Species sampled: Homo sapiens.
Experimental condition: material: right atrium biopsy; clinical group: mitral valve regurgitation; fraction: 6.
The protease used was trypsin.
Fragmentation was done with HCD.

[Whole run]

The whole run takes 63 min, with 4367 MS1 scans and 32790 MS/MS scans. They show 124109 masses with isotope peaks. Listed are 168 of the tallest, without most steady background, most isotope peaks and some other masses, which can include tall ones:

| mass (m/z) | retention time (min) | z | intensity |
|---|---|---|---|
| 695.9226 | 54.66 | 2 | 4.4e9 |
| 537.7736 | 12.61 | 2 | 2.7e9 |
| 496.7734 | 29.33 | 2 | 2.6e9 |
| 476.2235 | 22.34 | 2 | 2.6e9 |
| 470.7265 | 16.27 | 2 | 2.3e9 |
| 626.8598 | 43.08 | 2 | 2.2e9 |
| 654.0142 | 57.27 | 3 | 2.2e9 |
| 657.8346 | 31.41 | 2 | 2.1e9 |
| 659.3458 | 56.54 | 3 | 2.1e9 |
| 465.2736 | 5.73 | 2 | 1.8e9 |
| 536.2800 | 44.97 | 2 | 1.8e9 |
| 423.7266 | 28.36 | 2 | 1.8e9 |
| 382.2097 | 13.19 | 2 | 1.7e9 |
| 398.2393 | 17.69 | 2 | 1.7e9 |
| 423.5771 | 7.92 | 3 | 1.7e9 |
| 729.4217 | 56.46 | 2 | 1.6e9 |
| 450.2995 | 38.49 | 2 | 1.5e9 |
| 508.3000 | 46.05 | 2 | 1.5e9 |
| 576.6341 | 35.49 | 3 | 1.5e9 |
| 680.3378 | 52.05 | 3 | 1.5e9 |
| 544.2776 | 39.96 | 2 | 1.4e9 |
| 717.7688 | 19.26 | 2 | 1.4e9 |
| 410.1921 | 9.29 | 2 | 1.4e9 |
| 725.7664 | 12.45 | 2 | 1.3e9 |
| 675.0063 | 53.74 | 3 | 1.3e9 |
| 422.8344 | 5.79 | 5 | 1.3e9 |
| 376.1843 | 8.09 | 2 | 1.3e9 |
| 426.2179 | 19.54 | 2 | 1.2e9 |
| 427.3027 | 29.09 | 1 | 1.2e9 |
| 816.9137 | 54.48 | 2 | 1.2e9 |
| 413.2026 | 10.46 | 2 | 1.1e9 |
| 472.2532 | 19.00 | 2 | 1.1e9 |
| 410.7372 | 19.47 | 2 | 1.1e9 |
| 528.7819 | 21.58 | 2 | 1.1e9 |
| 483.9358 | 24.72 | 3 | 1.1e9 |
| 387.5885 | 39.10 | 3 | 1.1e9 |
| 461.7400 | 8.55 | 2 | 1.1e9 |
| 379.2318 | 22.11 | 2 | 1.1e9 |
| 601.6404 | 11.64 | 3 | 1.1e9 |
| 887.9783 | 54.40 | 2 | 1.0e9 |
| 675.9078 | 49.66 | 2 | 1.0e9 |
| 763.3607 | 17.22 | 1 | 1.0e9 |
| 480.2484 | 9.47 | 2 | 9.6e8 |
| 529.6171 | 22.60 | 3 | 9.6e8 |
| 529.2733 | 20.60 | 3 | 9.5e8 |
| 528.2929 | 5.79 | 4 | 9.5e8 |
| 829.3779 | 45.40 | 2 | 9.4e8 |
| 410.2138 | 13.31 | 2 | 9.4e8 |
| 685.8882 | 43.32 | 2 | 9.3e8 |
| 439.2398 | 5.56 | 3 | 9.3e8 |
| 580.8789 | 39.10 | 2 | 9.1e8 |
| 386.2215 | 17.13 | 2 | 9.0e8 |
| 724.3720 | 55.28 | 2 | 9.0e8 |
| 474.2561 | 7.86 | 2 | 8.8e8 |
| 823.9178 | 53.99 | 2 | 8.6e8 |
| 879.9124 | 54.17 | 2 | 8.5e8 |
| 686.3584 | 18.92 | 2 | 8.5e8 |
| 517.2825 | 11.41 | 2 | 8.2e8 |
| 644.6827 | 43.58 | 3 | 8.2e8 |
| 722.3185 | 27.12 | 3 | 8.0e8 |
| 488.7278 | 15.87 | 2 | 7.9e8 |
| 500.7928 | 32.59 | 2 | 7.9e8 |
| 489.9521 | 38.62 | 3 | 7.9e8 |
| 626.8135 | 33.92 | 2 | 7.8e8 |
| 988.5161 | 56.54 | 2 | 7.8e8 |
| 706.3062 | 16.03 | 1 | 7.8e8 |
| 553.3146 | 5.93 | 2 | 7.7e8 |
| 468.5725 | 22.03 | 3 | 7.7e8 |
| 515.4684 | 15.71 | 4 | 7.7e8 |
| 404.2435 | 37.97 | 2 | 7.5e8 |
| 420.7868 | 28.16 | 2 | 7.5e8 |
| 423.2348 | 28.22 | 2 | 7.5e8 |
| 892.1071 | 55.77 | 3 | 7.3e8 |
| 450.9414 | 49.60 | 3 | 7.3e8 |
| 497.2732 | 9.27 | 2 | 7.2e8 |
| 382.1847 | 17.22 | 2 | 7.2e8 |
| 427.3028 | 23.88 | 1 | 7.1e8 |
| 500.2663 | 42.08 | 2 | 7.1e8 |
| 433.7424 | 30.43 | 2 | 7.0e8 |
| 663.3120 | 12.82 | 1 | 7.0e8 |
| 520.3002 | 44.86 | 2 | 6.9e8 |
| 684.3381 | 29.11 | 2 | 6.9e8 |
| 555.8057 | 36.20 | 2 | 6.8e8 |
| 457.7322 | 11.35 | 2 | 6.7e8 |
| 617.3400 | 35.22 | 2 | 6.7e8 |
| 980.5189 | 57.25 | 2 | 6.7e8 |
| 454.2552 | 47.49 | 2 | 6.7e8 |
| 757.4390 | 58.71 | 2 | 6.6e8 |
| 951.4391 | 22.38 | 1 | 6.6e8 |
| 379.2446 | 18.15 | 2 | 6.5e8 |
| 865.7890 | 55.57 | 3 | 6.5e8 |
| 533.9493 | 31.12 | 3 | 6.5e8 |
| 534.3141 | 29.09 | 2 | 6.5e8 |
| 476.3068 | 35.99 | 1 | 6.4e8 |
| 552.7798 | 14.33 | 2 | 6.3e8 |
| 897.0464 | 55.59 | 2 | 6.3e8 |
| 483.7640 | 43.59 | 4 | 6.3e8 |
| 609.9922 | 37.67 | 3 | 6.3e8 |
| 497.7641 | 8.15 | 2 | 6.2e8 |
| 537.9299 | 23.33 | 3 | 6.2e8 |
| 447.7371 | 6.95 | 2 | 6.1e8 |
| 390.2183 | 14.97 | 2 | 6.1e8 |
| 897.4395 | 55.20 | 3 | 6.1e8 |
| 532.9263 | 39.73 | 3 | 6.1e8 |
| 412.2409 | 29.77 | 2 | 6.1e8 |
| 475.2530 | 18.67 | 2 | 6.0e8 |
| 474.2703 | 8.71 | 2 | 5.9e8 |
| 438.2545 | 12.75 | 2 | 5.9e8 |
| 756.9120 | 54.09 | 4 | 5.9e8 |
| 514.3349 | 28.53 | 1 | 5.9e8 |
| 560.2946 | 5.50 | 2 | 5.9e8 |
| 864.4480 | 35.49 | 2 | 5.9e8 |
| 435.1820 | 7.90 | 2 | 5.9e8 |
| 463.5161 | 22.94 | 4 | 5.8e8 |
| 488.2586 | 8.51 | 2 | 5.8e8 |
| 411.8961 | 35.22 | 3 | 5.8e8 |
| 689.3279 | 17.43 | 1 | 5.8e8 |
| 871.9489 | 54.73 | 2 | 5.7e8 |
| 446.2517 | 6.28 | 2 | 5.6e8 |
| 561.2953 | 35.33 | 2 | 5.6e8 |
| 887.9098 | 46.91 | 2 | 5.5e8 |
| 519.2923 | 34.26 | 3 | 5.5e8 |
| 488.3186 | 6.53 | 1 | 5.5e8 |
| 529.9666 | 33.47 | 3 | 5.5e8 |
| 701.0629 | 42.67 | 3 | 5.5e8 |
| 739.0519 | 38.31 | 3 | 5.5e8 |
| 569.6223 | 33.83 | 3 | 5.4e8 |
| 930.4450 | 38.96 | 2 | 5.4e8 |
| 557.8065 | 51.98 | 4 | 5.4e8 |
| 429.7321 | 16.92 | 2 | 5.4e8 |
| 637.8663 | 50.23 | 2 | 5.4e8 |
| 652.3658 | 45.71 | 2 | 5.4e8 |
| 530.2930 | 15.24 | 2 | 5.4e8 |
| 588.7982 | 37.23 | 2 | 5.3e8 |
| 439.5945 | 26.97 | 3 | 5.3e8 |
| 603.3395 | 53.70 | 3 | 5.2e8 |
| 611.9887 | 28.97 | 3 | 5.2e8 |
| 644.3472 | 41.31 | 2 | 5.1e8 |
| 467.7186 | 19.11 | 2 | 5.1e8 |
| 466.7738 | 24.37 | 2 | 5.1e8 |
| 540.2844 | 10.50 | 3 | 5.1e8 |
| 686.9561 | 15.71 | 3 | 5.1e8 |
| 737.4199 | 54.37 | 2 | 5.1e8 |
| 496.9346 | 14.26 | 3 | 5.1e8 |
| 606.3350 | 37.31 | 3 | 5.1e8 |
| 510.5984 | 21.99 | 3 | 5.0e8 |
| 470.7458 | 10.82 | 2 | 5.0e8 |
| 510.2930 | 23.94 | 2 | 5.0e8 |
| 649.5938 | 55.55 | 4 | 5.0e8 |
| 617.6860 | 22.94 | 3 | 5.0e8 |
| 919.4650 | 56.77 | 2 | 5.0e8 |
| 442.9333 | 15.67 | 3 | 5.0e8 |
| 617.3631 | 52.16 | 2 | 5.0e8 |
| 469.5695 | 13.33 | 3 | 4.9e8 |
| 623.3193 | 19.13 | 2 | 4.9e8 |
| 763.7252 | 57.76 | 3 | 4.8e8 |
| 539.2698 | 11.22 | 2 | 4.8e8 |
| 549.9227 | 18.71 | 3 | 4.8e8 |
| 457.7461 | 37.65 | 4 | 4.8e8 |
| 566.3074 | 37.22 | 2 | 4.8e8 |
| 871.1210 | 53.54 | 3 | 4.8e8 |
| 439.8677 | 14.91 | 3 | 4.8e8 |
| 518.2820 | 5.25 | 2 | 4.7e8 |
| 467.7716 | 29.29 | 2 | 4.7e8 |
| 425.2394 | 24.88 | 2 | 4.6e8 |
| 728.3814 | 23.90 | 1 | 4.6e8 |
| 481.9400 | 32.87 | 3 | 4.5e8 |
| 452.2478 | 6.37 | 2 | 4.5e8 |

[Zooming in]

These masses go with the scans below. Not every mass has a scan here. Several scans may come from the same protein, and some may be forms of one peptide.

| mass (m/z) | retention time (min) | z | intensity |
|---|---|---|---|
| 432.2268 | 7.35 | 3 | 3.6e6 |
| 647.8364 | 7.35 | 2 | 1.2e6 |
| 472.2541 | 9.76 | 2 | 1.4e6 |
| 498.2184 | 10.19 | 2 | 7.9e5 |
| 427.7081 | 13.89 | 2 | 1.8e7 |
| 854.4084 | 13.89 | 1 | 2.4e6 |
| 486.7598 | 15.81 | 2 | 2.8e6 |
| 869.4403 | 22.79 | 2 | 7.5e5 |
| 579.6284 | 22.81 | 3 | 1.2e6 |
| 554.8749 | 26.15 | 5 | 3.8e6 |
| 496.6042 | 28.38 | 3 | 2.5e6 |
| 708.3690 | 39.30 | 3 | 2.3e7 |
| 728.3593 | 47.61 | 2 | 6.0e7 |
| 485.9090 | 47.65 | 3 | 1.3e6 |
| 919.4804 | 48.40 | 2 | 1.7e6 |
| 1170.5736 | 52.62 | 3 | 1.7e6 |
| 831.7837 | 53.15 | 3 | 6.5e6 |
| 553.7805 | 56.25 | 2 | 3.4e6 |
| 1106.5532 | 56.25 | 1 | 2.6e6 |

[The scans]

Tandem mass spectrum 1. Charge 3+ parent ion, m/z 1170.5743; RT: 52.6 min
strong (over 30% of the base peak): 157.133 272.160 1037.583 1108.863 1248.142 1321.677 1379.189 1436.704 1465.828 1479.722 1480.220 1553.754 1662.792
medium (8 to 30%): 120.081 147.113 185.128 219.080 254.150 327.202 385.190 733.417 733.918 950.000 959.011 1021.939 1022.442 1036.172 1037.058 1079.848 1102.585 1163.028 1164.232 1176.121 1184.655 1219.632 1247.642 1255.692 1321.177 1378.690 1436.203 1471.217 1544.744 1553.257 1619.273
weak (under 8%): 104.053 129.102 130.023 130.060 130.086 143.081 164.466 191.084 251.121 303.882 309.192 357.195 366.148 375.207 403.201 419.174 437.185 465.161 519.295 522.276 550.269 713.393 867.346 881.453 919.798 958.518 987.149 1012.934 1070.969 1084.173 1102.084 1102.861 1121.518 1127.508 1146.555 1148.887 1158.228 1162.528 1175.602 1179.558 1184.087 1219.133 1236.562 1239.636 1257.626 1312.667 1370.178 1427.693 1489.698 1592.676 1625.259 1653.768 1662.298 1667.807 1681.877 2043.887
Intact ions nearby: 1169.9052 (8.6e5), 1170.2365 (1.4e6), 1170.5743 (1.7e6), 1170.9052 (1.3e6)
Fragment ions: 147.11 -> y1 | 713.39 -> y8 | 1037.58 -> y11 | 519.30 -> y11²⁺ | 1184.66 -> y12 | 1255.69 -> y13 | 1465.83 -> y15 | 733.42 -> y15²⁺ | 958.52 -> y19²⁺ | 1102.08 -> y21²⁺ | 1219.13 -> y23²⁺ | 1247.64 -> y24²⁺ | 1321.18 -> y25²⁺ | 1378.69 -> y26²⁺ | 1436.20 -> y27²⁺ | 1479.72 -> y28²⁺ | 1553.26 -> y29²⁺ | 1662.30 -> y31²⁺ | 185.13 -> b2 | 272.16 -> b3 | 403.20 -> b4 | 550.27 -> b5 | 867.35 -> b8 | 1592.68 -> b14 | 1021.94 -> b18²⁺ | 1162.53 -> b21²⁺ | 129.10 -> y1-H2O | 130.09 -> y1-NH3 | 950.00 -> y19-NH3²⁺ | 1312.67 -> y25-NH3²⁺ | 1370.18 -> y26-NH3²⁺ | 1427.69 -> y27-NH3²⁺ | 1471.22 -> y28-NH3²⁺ | 1544.74 -> y29-NH3²⁺ | 1653.77 -> y31-NH3²⁺ | 254.15 -> b3-H2O | 385.19 -> b4-H2O | 1012.93 -> b18-H2O²⁺ | 157.13 -> a2 | 375.21 -> a4 | 522.28 -> a5 | 1164.23 -> precursor-NH3³⁺ | 191.08 -> internal SM-CO | 219.08 -> internal SM | 366.15 -> internal SMF | 465.16 -> internal FSDD | 104.05 -> immonium M | 120.08 -> immonium F | 733.92 -> y15²⁺+i | 959.01 -> y19²⁺+i | 1022.44 -> b18²⁺+i | 1102.59 -> y21²⁺+i | 1163.03 -> b21²⁺+i | 1219.63 -> y23²⁺+i | 1248.14 -> y24²⁺+i | 1321.68 -> y25²⁺+i | 1379.19 -> y26²⁺+i | 1436.70 -> y27²⁺+i | 1480.22 -> y28²⁺+i | 1553.75 -> y29²⁺+i | 1662.79 -> y31²⁺+i
ID: ALSMFSDDFGSFMRPHSEPLAFPARPGGAGNIK picked at isotope +2
Est. probability: 0.99

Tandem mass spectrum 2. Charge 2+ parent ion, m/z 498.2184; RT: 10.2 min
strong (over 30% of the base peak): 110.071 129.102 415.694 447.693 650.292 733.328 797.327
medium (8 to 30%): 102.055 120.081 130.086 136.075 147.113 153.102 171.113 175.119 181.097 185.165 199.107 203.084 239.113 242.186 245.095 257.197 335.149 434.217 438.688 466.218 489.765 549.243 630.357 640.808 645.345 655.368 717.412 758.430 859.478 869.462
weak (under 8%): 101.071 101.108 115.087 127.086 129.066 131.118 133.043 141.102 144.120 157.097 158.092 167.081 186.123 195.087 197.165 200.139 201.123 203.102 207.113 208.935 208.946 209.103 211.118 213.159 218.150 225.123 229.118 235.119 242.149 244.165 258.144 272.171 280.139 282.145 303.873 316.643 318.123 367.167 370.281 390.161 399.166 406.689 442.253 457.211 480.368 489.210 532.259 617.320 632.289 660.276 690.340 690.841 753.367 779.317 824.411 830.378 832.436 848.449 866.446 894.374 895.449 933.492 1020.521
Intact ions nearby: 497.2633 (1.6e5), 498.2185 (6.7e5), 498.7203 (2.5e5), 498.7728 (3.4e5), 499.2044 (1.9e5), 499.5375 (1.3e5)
Fragment ions: 175.12 -> y1 | 335.15 -> y2 | 434.22 -> y3 | 549.24 -> y4 | 650.29 -> y5 | 797.33 -> y6 | 399.17 -> y6²⁺ | 894.37 -> y7 | 447.69 -> y7²⁺ | 199.11 -> b2 | 158.09 -> y1-NH3 | 318.12 -> y2-NH3 | 316.64 -> y5-H2O²⁺ | 733.33 -> y6-CH4SO | 779.32 -> y6-H2O | 367.17 -> y6-CH4SO²⁺ | 390.16 -> y6-H2O²⁺ | 830.38 -> y7-CH4SO | 415.69 -> y7-CH4SO²⁺ | 438.69 -> y7-H2O²⁺ | 181.10 -> b2-H2O | 282.15 -> b3-CH4SO | 171.11 -> a2 | 466.22 -> precursor-CH4SO²⁺ | 489.21 -> precursor-H2O²⁺ | 133.04 -> immonium C(cam)
ID: TPM[Oxidation]TDVC[Carbamidomethyl]R
Est. probability: 0.99

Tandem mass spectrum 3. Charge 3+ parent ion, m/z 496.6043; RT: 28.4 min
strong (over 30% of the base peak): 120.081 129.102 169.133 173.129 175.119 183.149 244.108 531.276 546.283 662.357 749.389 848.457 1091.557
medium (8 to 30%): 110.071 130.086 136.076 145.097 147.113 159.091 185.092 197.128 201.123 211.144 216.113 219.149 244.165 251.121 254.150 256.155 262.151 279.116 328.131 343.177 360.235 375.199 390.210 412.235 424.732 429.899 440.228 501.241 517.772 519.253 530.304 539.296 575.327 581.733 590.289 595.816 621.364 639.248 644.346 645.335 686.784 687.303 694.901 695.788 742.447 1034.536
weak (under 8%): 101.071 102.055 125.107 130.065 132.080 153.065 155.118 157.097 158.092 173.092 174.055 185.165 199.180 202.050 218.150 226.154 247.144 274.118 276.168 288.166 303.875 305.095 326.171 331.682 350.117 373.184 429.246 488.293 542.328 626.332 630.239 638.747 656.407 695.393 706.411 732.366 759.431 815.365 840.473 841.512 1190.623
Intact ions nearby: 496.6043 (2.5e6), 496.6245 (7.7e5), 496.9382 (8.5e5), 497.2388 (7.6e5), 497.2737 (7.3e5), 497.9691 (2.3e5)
Fragment ions: 175.12 -> y1 | 360.24 -> y3 | 488.29 -> y4 | 575.33 -> y5 | 288.17 -> y5²⁺ | 662.36 -> y6 | 331.68 -> y6²⁺ | 749.39 -> y7 | 375.20 -> y7²⁺ | 848.46 -> y8 | 424.73 -> y8²⁺ | 1034.54 -> y9 | 517.77 -> y9²⁺ | 1091.56 -> y10 | 546.28 -> y10²⁺ | 1190.62 -> y11 | 595.82 -> y11²⁺ | 644.35 -> y12²⁺ | 429.90 -> y12³⁺ | 201.12 -> b2 | 158.09 -> y1-NH3 | 645.34 -> y6-NH3 | 732.37 -> y7-NH3 | 173.13 -> a2 | 254.15 -> internal PVG | 343.18 -> internal VGW | 373.18 -> internal WVS | 440.23 -> internal PVGW | 539.30 -> internal PVGWV | 626.33 -> internal PVGWVS | 101.07 -> immonium Q | 159.09 -> immonium W
ID: LSPVGWVSSSQGKR
Est. probability: 0.99

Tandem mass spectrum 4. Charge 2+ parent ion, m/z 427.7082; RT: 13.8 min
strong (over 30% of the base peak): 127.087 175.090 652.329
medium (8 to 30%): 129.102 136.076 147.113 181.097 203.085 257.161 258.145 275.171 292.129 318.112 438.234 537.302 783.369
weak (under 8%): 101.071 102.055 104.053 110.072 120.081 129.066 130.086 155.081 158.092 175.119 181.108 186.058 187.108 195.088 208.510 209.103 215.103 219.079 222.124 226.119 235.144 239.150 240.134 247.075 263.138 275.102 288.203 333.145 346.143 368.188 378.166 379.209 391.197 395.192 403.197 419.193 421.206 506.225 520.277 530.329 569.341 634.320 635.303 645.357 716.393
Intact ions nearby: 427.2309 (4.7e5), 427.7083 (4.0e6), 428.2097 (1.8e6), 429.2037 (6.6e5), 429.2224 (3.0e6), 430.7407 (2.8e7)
Fragment ions: 147.11 -> y1 | 275.17 -> y2 | 438.23 -> y3 | 537.30 -> y4 | 652.33 -> y5 | 783.37 -> y6 | 203.09 -> b2 | 318.11 -> b3 | 129.10 -> y1-H2O | 130.09 -> y1-NH3 | 257.16 -> y2-H2O | 258.15 -> y2-NH3 | 421.21 -> y3-NH3 | 520.28 -> y4-NH3 | 634.32 -> y5-H2O | 635.30 -> y5-NH3 | 175.09 -> a2 | 419.19 -> precursor-NH3²⁺ | 187.11 -> internal DV-CO | 215.10 -> internal DV | 219.08 -> internal MD-CO | 235.14 -> internal VY-CO | 247.08 -> internal MD | 263.14 -> internal VY | 292.13 -> internal YQ | 346.14 -> internal MDV | 378.17 -> internal DVY | 391.20 -> internal VYQ | 506.23 -> internal DVYQ | 101.07 -> immonium Q | 104.05 -> immonium M | 136.08 -> immonium Y
ID: AMDVYQK
Est. probability: 0.99

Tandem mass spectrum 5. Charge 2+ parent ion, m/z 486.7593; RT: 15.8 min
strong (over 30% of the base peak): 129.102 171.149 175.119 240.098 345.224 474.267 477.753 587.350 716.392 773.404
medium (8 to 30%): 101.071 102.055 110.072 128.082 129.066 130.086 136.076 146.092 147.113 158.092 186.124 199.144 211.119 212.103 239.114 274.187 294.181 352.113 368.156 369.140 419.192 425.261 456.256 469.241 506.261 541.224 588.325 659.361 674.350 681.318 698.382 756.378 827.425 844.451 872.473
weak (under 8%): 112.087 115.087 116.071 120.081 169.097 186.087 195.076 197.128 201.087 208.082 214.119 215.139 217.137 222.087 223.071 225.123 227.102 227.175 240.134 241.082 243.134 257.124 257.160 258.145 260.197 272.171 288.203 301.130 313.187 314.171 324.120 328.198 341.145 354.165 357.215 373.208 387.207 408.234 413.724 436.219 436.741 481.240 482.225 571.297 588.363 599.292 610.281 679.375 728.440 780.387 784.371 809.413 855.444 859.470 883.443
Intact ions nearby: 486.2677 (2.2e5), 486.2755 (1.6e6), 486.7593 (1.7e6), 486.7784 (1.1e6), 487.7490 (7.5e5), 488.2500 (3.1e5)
Fragment ions: 175.12 -> y1 | 274.19 -> y2 | 345.22 -> y3 | 474.27 -> y4 | 587.35 -> y5 | 294.18 -> y5²⁺ | 716.39 -> y6 | 844.45 -> y7 | 257.12 -> b2 | 158.09 -> y1-NH3 | 257.16 -> y2-NH3 | 328.20 -> y3-NH3 | 456.26 -> y4-H2O | 698.38 -> y6-H2O | 827.43 -> y7-NH3 | 413.72 -> y7-H2O²⁺ | 239.11 -> b2-H2O | 240.10 -> b2-NH3 | 368.16 -> b3-H2O | 369.14 -> b3-NH3 | 481.24 -> b4-H2O | 482.23 -> b4-NH3 | 610.28 -> b5-H2O | 681.32 -> b6-H2O | 780.39 -> b7-H2O | 101.07 -> a1 | 477.75 -> precursor-H2O²⁺ | 201.09 -> internal EA | 215.14 -> internal EL-CO | 225.12 -> internal EL-H2O | 243.13 -> internal EL | 314.17 -> internal LEA | 102.06 -> immonium E | 112.09 -> immonium R-NH3
ID: QQELEAVR
Est. probability: 0.99
Probable second peptide in the scan: IGKPAPDFK (2+, m/z 486.78): 147.11 -> y1 | 506.26 -> y4 | 674.35 -> y6 | 679.38 -> b7 | 859.47 -> y8

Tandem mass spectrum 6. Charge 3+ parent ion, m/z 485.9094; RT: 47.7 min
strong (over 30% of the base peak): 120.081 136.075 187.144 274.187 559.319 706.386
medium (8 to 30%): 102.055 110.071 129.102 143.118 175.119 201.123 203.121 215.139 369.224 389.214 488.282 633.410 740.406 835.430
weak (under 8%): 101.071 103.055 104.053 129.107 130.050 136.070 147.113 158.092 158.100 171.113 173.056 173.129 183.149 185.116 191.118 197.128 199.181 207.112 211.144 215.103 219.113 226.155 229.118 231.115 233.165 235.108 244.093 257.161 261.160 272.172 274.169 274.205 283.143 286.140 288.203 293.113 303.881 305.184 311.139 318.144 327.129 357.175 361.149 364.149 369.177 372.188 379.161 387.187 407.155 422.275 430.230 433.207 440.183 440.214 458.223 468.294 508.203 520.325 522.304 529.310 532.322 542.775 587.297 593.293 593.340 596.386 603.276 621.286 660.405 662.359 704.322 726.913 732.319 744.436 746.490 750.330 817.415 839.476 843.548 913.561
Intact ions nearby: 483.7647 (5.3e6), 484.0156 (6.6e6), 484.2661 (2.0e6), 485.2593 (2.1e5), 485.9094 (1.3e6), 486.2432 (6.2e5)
Fragment ions: 175.12 -> y1 | 274.19 -> y2 | 389.21 -> y3 | 488.28 -> y4 | 559.32 -> y5 | 706.39 -> y6 | 835.43 -> y7 | 215.14 -> b2 | 387.19 -> b4 | 458.22 -> b5 | 621.29 -> b6 | 750.33 -> b7 | 158.09 -> y1-NH3 | 257.16 -> y2-NH3 | 372.19 -> y3-NH3 | 817.42 -> y7-H2O | 197.13 -> b2-H2O | 369.18 -> b4-H2O | 440.21 -> b5-H2O | 603.28 -> b6-H2O | 732.32 -> b7-H2O | 187.14 -> a2 | 430.23 -> a5 | 593.29 -> a6 | 143.12 -> internal LG-CO | 171.11 -> internal LG | 173.06 -> internal GD | 191.12 -> internal FA-CO | 207.11 -> internal AY-CO | 215.10 -> internal VD | 219.11 -> internal FA | 235.11 -> internal AY | 244.09 -> internal GDA | 286.14 -> internal LGD | 293.11 -> internal YE | 357.18 -> internal LGDA | 364.15 -> internal AYE | 407.16 -> internal GDAY | 433.21 -> internal FAVD | 440.18 -> internal YEF | 102.06 -> immonium E | 120.08 -> immonium F | 136.08 -> immonium Y
ID: TLGDAYEFAVDVR
Est. probability: 0.99

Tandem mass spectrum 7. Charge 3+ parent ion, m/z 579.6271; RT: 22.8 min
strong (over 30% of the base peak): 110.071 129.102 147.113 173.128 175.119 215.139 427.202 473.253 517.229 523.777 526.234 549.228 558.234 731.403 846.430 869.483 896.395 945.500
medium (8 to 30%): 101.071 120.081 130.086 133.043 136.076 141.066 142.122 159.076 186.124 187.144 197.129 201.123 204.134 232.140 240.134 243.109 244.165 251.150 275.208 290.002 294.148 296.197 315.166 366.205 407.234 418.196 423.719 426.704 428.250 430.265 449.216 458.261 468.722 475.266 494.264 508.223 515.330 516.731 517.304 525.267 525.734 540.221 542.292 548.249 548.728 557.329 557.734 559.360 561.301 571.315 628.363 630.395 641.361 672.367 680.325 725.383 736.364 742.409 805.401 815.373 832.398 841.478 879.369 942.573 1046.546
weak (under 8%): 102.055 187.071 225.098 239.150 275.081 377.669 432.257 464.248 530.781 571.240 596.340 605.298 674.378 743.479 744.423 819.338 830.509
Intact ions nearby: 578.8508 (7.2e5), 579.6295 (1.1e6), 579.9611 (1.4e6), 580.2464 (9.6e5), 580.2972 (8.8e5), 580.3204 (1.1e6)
Fragment ions: 147.11 -> y1 | 294.15 -> y2 | 407.23 -> y3 | 494.26 -> y4 | 736.36 -> y6 | 896.40 -> y7 | 201.12 -> b2 | 458.26 -> b4 | 557.33 -> b5 | 628.36 -> b6 | 742.41 -> b7 | 841.48 -> b8 | 129.10 -> y1-H2O | 130.09 -> y1-NH3 | 605.30 -> y5-NH3 | 672.37 -> y6-CH4SO | 832.40 -> y7-CH4SO | 879.37 -> y7-NH3 | 725.38 -> b7-NH3 | 173.13 -> a2 | 430.27 -> a4 | 101.07 -> immonium Q | 102.06 -> immonium E | 133.04 -> immonium C(cam)
ID: SIKEVANVC[Carbamidomethyl]NQSLM[Oxidation]K
Est. probability: 0.99

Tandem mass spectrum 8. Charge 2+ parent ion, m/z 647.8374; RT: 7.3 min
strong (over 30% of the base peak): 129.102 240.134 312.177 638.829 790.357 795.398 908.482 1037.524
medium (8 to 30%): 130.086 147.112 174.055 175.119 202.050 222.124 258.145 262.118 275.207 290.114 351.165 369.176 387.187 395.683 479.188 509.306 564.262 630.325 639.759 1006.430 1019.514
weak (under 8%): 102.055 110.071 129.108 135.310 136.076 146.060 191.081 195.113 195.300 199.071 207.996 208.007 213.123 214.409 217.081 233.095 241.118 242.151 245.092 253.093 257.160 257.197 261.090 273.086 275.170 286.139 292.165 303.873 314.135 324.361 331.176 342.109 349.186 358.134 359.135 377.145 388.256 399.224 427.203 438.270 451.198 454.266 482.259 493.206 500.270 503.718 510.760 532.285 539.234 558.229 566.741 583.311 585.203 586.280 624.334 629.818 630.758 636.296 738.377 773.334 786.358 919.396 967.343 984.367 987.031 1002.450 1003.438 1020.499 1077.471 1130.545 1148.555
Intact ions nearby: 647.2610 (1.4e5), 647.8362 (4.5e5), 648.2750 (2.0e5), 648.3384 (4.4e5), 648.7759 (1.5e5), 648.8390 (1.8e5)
Fragment ions: 147.11 -> y1 | 275.21 -> y2 | 438.27 -> y3 | 509.31 -> y4 | 624.33 -> y5 | 738.38 -> y6 | 795.40 -> y7 | 908.48 -> y8 | 1037.52 -> y9 | 583.31 -> y10²⁺ | 258.15 -> b2 | 387.19 -> b3 | 500.27 -> b4 | 786.36 -> b7 | 1148.56 -> b10 | 129.10 -> y1-H2O | 130.09 -> y1-NH3 | 257.20 -> y2-H2O | 1019.51 -> y9-H2O | 1020.50 -> y9-NH3 | 240.13 -> b2-H2O | 241.12 -> b2-NH3 | 369.18 -> b3-H2O | 482.26 -> b4-H2O | 1002.45 -> b9-H2O | 1003.44 -> b9-NH3 | 1130.55 -> b10-H2O | 102.06 -> a1 | 638.83 -> precursor-H2O²⁺ | 292.17 -> internal YK | 358.13 -> internal GNDA | 136.08 -> immonium Y
ID: EKELGNDAYKK
Est. probability: 0.99

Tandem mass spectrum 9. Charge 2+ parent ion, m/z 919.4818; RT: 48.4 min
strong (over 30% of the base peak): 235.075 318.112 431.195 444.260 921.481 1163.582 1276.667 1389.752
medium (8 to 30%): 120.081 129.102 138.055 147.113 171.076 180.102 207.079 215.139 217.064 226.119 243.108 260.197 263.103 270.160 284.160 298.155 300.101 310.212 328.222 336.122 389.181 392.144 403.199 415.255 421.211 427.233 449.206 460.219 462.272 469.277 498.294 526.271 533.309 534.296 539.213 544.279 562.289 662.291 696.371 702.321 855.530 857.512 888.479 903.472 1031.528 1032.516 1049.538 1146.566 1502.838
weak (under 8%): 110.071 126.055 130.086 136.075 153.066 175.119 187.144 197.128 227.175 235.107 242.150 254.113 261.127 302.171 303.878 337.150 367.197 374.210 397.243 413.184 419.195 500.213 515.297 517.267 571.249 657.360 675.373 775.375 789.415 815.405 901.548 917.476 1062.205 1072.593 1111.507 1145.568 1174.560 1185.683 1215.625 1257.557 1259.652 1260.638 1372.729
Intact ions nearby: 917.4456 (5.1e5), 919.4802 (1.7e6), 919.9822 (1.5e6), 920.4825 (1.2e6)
Fragment ions: 147.11 -> y1 | 260.20 -> y2 | 462.27 -> y3 | 533.31 -> y4 | 696.37 -> y5 | 921.48 -> y7 | 1049.54 -> y8 | 1163.58 -> y9 | 1276.67 -> y10 | 1389.75 -> y11 | 1502.84 -> y12 | 235.08 -> b2 | 336.12 -> b3 | 449.21 -> b4 | 562.29 -> b5 | 675.37 -> b6 | 789.42 -> b7 | 917.48 -> b8 | 129.10 -> y1-H2O | 130.09 -> y1-NH3 | 444.26 -> y3-H2O | 515.30 -> y4-H2O | 1032.52 -> y8-NH3 | 1146.57 -> y9-NH3 | 1259.65 -> y10-NH3 | 1372.73 -> y11-NH3 | 171.08 -> b2-CH4SO | 217.06 -> b2-H2O | 318.11 -> b3-H2O | 431.20 -> b4-H2O | 498.29 -> b5-CH4SO | 544.28 -> b5-H2O | 657.36 -> b6-H2O | 207.08 -> a2 | 421.21 -> a4 | 534.30 -> a5 | 187.14 -> internal TL-CO | 197.13 -> internal TL-H2O | 215.14 -> internal TL | 226.12 -> internal QP | 227.18 -> internal LL | 235.11 -> internal YA | 243.11 -> internal NQ | 284.16 -> internal STL-H2O | 302.17 -> internal STL | 310.21 -> internal TLL-H2O | 328.22 -> internal TLL | 389.18 -> internal PQY | 415.26 -> internal STLL | 460.22 -> internal PQYA | 469.28 -> internal LINQ | 662.29 -> internal PQYAW[Oxidation] | 775.38 -> internal PQYAW[Oxidation]L | 136.08 -> immonium Y
ID: M[Oxidation]STLLINQPQYAW[Oxidation]LK
Est. probability: 0.90

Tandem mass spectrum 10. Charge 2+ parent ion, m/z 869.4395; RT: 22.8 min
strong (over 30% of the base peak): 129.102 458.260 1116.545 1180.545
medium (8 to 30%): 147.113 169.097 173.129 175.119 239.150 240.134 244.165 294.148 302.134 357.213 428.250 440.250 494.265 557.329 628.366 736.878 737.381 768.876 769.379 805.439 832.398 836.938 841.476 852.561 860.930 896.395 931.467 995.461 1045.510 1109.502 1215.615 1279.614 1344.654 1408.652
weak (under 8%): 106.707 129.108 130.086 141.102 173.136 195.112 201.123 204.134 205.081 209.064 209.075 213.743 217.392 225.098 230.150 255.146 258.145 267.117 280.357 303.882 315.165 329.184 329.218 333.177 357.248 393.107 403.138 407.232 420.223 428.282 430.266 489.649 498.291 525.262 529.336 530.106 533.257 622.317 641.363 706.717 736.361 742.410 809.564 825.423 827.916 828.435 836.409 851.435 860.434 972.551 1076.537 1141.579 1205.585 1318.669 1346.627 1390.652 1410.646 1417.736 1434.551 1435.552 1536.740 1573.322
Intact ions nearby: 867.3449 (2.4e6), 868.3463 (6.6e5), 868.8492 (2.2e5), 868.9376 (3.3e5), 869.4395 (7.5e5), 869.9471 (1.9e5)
Fragment ions: 147.11 -> y1 | 294.15 -> y2 | 407.23 -> y3 | 494.27 -> y4 | 622.32 -> y5 | 736.36 -> y6 | 896.40 -> y7 | 995.46 -> y8 | 1109.50 -> y9 | 1180.55 -> y10 | 1279.61 -> y11 | 1408.65 -> y12 | 1536.74 -> y13 | 768.88 -> y13²⁺ | 825.42 -> y14²⁺ | 201.12 -> b2 | 329.22 -> b3 | 458.26 -> b4 | 557.33 -> b5 | 628.37 -> b6 | 742.41 -> b7 | 841.48 -> b8 | 129.10 -> y1-H2O | 130.09 -> y1-NH3 | 230.15 -> y2-CH4SO | 832.40 -> y7-CH4SO | 931.47 -> y8-CH4SO | 1045.51 -> y9-CH4SO | 1116.55 -> y10-CH4SO | 1215.62 -> y11-CH4SO | 1344.65 -> y12-CH4SO | 1390.65 -> y12-H2O | 736.88 -> y13-CH4SO²⁺ | 440.25 -> b4-H2O | 173.13 -> a2 | 430.27 -> a4 | 529.34 -> a5 | 836.94 -> precursor-CH4SO²⁺ | 329.18 -> internal QSL | 357.21 -> internal KEV | 403.14 -> internal C[Carbamidomethyl]NQ | 428.25 -> internal KEVA | 737.38 -> y13-CH4SO²⁺+i | 769.38 -> y13²⁺+i
ID: SIKEVANVC[Carbamidomethyl]NQSLM[Oxidation]K picked at isotope +1
Est. probability: 0.99

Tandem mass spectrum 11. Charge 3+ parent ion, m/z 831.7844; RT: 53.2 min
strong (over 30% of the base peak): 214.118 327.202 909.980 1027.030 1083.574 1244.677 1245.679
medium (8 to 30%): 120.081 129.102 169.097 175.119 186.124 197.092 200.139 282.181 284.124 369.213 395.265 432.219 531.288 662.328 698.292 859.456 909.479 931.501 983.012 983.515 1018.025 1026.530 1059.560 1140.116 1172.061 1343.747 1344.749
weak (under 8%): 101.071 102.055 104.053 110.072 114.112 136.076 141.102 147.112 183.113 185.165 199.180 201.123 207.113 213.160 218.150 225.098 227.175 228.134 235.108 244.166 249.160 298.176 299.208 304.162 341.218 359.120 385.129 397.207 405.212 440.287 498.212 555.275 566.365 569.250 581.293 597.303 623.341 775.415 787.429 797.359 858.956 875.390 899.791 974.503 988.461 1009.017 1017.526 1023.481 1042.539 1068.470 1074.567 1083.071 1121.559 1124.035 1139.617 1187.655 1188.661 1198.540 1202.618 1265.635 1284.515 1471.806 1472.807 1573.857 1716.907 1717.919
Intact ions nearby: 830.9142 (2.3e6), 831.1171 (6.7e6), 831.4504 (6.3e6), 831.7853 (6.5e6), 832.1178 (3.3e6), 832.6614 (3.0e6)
Fragment ions: 175.12 -> y1 | 304.16 -> y2 | 432.22 -> y3 | 531.29 -> y4 | 662.33 -> y5 | 775.42 -> y6 | 931.50 -> y8 | 1059.56 -> y9 | 1187.66 -> y10 | 1244.68 -> y11 | 1343.75 -> y12 | 1471.81 -> y13 | 909.48 -> y17²⁺ | 983.01 -> y18²⁺ | 1026.53 -> y19²⁺ | 1083.07 -> y20²⁺ | 1139.62 -> y21²⁺ | 214.12 -> b2 | 327.20 -> b3 | 440.29 -> b4 | 1042.54 -> y9-NH3 | 974.50 -> y18-NH3²⁺ | 1017.53 -> y19-H2O²⁺ | 1018.03 -> y19-NH3²⁺ | 1074.57 -> y20-NH3²⁺ | 197.09 -> b2-NH3 | 186.12 -> a2 | 299.21 -> a3 | 183.11 -> internal LS-H2O | 199.18 -> internal LL-CO | 200.14 -> internal NL-CO | 201.12 -> internal LS | 207.11 -> internal SF-CO | 227.18 -> internal LL | 228.13 -> internal NL | 235.11 -> internal SF | 341.22 -> internal NLL | 101.07 -> immonium Q | 102.06 -> immonium E | 104.05 -> immonium M | 120.08 -> immonium F | 909.98 -> y17²⁺+i | 983.52 -> y18²⁺+i | 1027.03 -> y19²⁺+i | 1083.57 -> y20²⁺+i | 1140.12 -> y21²⁺+i | 1188.66 -> y10+i | 1245.68 -> y11+i | 1344.75 -> y12+i | 1472.81 -> y13+i
ID: VNLLSFTGSTQVGKQVGLMVQER picked at isotope +2
Est. probability: 0.99

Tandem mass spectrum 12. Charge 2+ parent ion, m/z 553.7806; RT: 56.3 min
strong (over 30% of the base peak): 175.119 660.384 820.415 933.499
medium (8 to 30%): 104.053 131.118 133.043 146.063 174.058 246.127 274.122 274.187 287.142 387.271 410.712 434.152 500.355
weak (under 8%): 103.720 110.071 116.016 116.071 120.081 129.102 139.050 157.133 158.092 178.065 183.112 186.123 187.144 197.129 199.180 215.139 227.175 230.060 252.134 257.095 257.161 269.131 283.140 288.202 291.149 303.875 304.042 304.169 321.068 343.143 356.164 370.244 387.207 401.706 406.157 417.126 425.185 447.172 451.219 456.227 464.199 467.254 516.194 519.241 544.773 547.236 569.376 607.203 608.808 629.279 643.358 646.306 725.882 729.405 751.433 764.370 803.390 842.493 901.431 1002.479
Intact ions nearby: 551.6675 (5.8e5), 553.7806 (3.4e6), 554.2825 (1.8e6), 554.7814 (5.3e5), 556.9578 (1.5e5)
Fragment ions: 175.12 -> y1 | 274.19 -> y2 | 387.27 -> y3 | 500.36 -> y4 | 660.38 -> y5 | 820.42 -> y6 | 410.71 -> y6²⁺ | 933.50 -> y7 | 467.25 -> y7²⁺ | 174.06 -> b1 | 287.14 -> b2 | 447.17 -> b3 | 607.20 -> b4 | 158.09 -> y1-NH3 | 257.16 -> y2-NH3 | 370.24 -> y3-NH3 | 643.36 -> y5-NH3 | 803.39 -> y6-NH3 | 269.13 -> b2-H2O | 146.06 -> a1 | 544.77 -> precursor-H2O²⁺ | 199.18 -> internal LL-CO | 227.18 -> internal LL | 246.13 -> internal LC[Carbamidomethyl]-CO | 274.12 -> internal LC[Carbamidomethyl] | 321.07 -> internal C[Carbamidomethyl]C[Carbamidomethyl] | 387.21 -> internal C[Carbamidomethyl]LL | 434.15 -> internal LC[Carbamidomethyl]C[Carbamidomethyl] | 547.24 -> internal LC[Carbamidomethyl]C[Carbamidomethyl]L | 104.05 -> immonium M | 133.04 -> immonium C(cam)
ID: [Acetyl]-MLC[Carbamidomethyl]C[Carbamidomethyl]LLVR
Est. probability: 0.99

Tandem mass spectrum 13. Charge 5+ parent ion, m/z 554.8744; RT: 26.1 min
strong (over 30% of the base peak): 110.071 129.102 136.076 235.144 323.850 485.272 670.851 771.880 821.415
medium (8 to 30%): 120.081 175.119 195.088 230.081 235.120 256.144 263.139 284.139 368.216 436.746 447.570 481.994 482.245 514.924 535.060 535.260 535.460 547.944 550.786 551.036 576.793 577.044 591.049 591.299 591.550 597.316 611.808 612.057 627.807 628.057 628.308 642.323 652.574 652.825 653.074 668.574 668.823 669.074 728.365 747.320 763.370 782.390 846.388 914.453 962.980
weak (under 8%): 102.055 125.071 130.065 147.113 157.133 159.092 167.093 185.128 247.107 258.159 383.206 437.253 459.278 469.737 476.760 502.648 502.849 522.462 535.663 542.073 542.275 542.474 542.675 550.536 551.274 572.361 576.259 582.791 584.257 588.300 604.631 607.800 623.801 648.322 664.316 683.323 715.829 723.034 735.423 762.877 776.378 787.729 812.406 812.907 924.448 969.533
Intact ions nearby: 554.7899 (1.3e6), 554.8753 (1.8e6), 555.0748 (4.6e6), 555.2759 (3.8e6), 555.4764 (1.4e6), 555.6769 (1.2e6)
Fragment ions: 175.12 -> y1 | 459.28 -> y4 | 572.36 -> y5 | 735.42 -> y6 | 368.22 -> y6²⁺ | 436.75 -> y7²⁺ | 969.53 -> y8 | 485.27 -> y8²⁺ | 323.85 -> y8³⁺ | 597.32 -> y10²⁺ | 670.85 -> y11²⁺ | 447.57 -> y11³⁺ | 728.37 -> y12²⁺ | 771.88 -> y13²⁺ | 514.92 -> y13³⁺ | 821.42 -> y14²⁺ | 547.94 -> y14³⁺ | 914.45 -> y15²⁺ | 962.98 -> y16²⁺ | 642.32 -> y16³⁺ | 723.03 -> y19³⁺ | 787.73 -> y21³⁺ | 535.06 -> y23⁵⁺ | 263.14 -> b2 | 846.39 -> b8 | 715.83 -> b13²⁺ | 476.76 -> y8-NH3²⁺ | 762.88 -> y13-H2O²⁺ | 763.37 -> y13-NH3²⁺ | 812.41 -> y14-H2O²⁺ | 812.91 -> y14-NH3²⁺ | 782.39 -> b8-CH4SO | 235.14 -> a2 | 542.07 -> precursor-CH4SO⁵⁺ | 551.27 -> precursor-H2O⁵⁺ | 157.13 -> internal LA-CO | 167.09 -> internal GH-CO | 185.13 -> internal LA | 195.09 -> internal GH | 235.12 -> internal HP | 256.14 -> internal PW-CO | 284.14 -> internal PW | 383.21 -> internal PWV | 110.07 -> immonium H | 120.08 -> immonium F | 136.08 -> immonium Y | 159.09 -> immonium W | 535.26 -> y23⁵⁺+i | 535.46 -> y23⁵⁺+2i | 535.66 -> y23⁵⁺+3i | 542.28 -> precursor-CH4SO⁵⁺+i | 542.47 -> precursor-CH4SO⁵⁺+2i | 542.68 -> precursor-CH4SO⁵⁺+3i
ID: VYM[Oxidation]GHGGKPWVSDFSHPHYLAGRR
Est. probability: 0.99

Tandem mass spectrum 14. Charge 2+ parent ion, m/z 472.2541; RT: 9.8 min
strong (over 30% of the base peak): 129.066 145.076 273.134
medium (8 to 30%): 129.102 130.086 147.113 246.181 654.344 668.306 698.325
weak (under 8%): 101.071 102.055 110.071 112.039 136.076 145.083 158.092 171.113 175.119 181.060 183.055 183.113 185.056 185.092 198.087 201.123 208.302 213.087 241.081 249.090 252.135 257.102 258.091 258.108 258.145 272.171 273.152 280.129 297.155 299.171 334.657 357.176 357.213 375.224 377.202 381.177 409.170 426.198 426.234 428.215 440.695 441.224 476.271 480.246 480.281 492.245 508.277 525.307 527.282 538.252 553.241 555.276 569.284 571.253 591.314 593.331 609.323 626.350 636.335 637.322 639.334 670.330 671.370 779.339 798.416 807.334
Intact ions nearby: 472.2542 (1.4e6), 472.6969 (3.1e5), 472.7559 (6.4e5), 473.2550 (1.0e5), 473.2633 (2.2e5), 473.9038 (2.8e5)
Fragment ions: 147.11 -> y1 | 246.18 -> y2 | 375.22 -> y3 | 171.11 -> b2 | 569.28 -> b5 | 698.33 -> b6 | 129.10 -> y1-H2O | 130.09 -> y1-NH3 | 357.21 -> y3-H2O | 670.33 -> a6 | 102.06 -> immonium E | 110.07 -> immonium H
ID: GLFNHEVK
Est. probability: 0.35
Alternative assignments: GLYSFEVK picked at isotope +1, probability 0.20
More than one sequence is compatible with the scan.

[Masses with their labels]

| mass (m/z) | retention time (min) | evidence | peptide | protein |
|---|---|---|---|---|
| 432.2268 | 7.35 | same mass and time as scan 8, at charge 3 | EKELGNDAYKK | STIP1 |
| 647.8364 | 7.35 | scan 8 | EKELGNDAYKK | STIP1 |
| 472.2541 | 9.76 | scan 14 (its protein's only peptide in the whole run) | GLFNHEVK (only a guess) | PRR19, if the peptide is right (rests on one peptide) |
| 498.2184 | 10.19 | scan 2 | TPM[Oxidation]TDVC[Carbamidomethyl]R | LAMB1 |
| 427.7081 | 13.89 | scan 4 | AMDVYQK | STIP1 |
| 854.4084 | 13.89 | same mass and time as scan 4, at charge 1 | AMDVYQK | STIP1 |
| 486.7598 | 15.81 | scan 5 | QQELEAVR | SWAP70 |
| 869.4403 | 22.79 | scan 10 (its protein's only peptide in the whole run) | SIKEVANVC[Carbamidomethyl]NQSLM[Oxidation]K picked at isotope +1 | VAC14 (rests on one peptide) |
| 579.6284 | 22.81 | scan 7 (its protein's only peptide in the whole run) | SIKEVANVC[Carbamidomethyl]NQSLM[Oxidation]K | VAC14 (rests on one peptide) |
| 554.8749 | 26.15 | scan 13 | VYM[Oxidation]GHGGKPWVSDFSHPHYLAGRR | CNDP2 |
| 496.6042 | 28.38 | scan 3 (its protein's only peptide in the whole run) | LSPVGWVSSSQGKR | CDC42EP1 (rests on one peptide) |
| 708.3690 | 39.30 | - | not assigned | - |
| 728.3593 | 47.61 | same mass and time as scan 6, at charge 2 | TLGDAYEFAVDVR | HSPB7 |
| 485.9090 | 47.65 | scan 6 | TLGDAYEFAVDVR | HSPB7 |
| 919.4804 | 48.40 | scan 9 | M[Oxidation]STLLINQPQYAW[Oxidation]LK | ALDH7A1 |
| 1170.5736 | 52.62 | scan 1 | ALSMFSDDFGSFMRPHSEPLAFPARPGGAGNIK picked at isotope +2 | HSPB7 |
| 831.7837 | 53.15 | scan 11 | VNLLSFTGSTQVGKQVGLMVQER picked at isotope +2 | ALDH7A1 |
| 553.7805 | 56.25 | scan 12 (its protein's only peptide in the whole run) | [Acetyl]-MLC[Carbamidomethyl]C[Carbamidomethyl]LLVR | DYSF (rests on one peptide) |
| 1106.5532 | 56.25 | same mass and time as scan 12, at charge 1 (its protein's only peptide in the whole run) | [Acetyl]-MLC[Carbamidomethyl]C[Carbamidomethyl]LLVR | DYSF (rests on one peptide) |

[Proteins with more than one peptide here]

- Scans 1 and 6: 2 peptides of Heat shock protein beta-7 (HSPB7, Q9UBY9). These scans cover residues 44-89 of its 170 residues.
- Scans 4 and 8: 2 peptides of Stress-induced-phosphoprotein 1 (STIP1, P31948). These scans cover residues 228-238 and 447-453 of its 543 residues.
- Scans 9 and 11: 2 peptides of Alpha-aminoadipic semialdehyde dehydrogenase (ALDH7A1, P49419). These scans cover residues 29-43 and 267-289 of its 539 residues.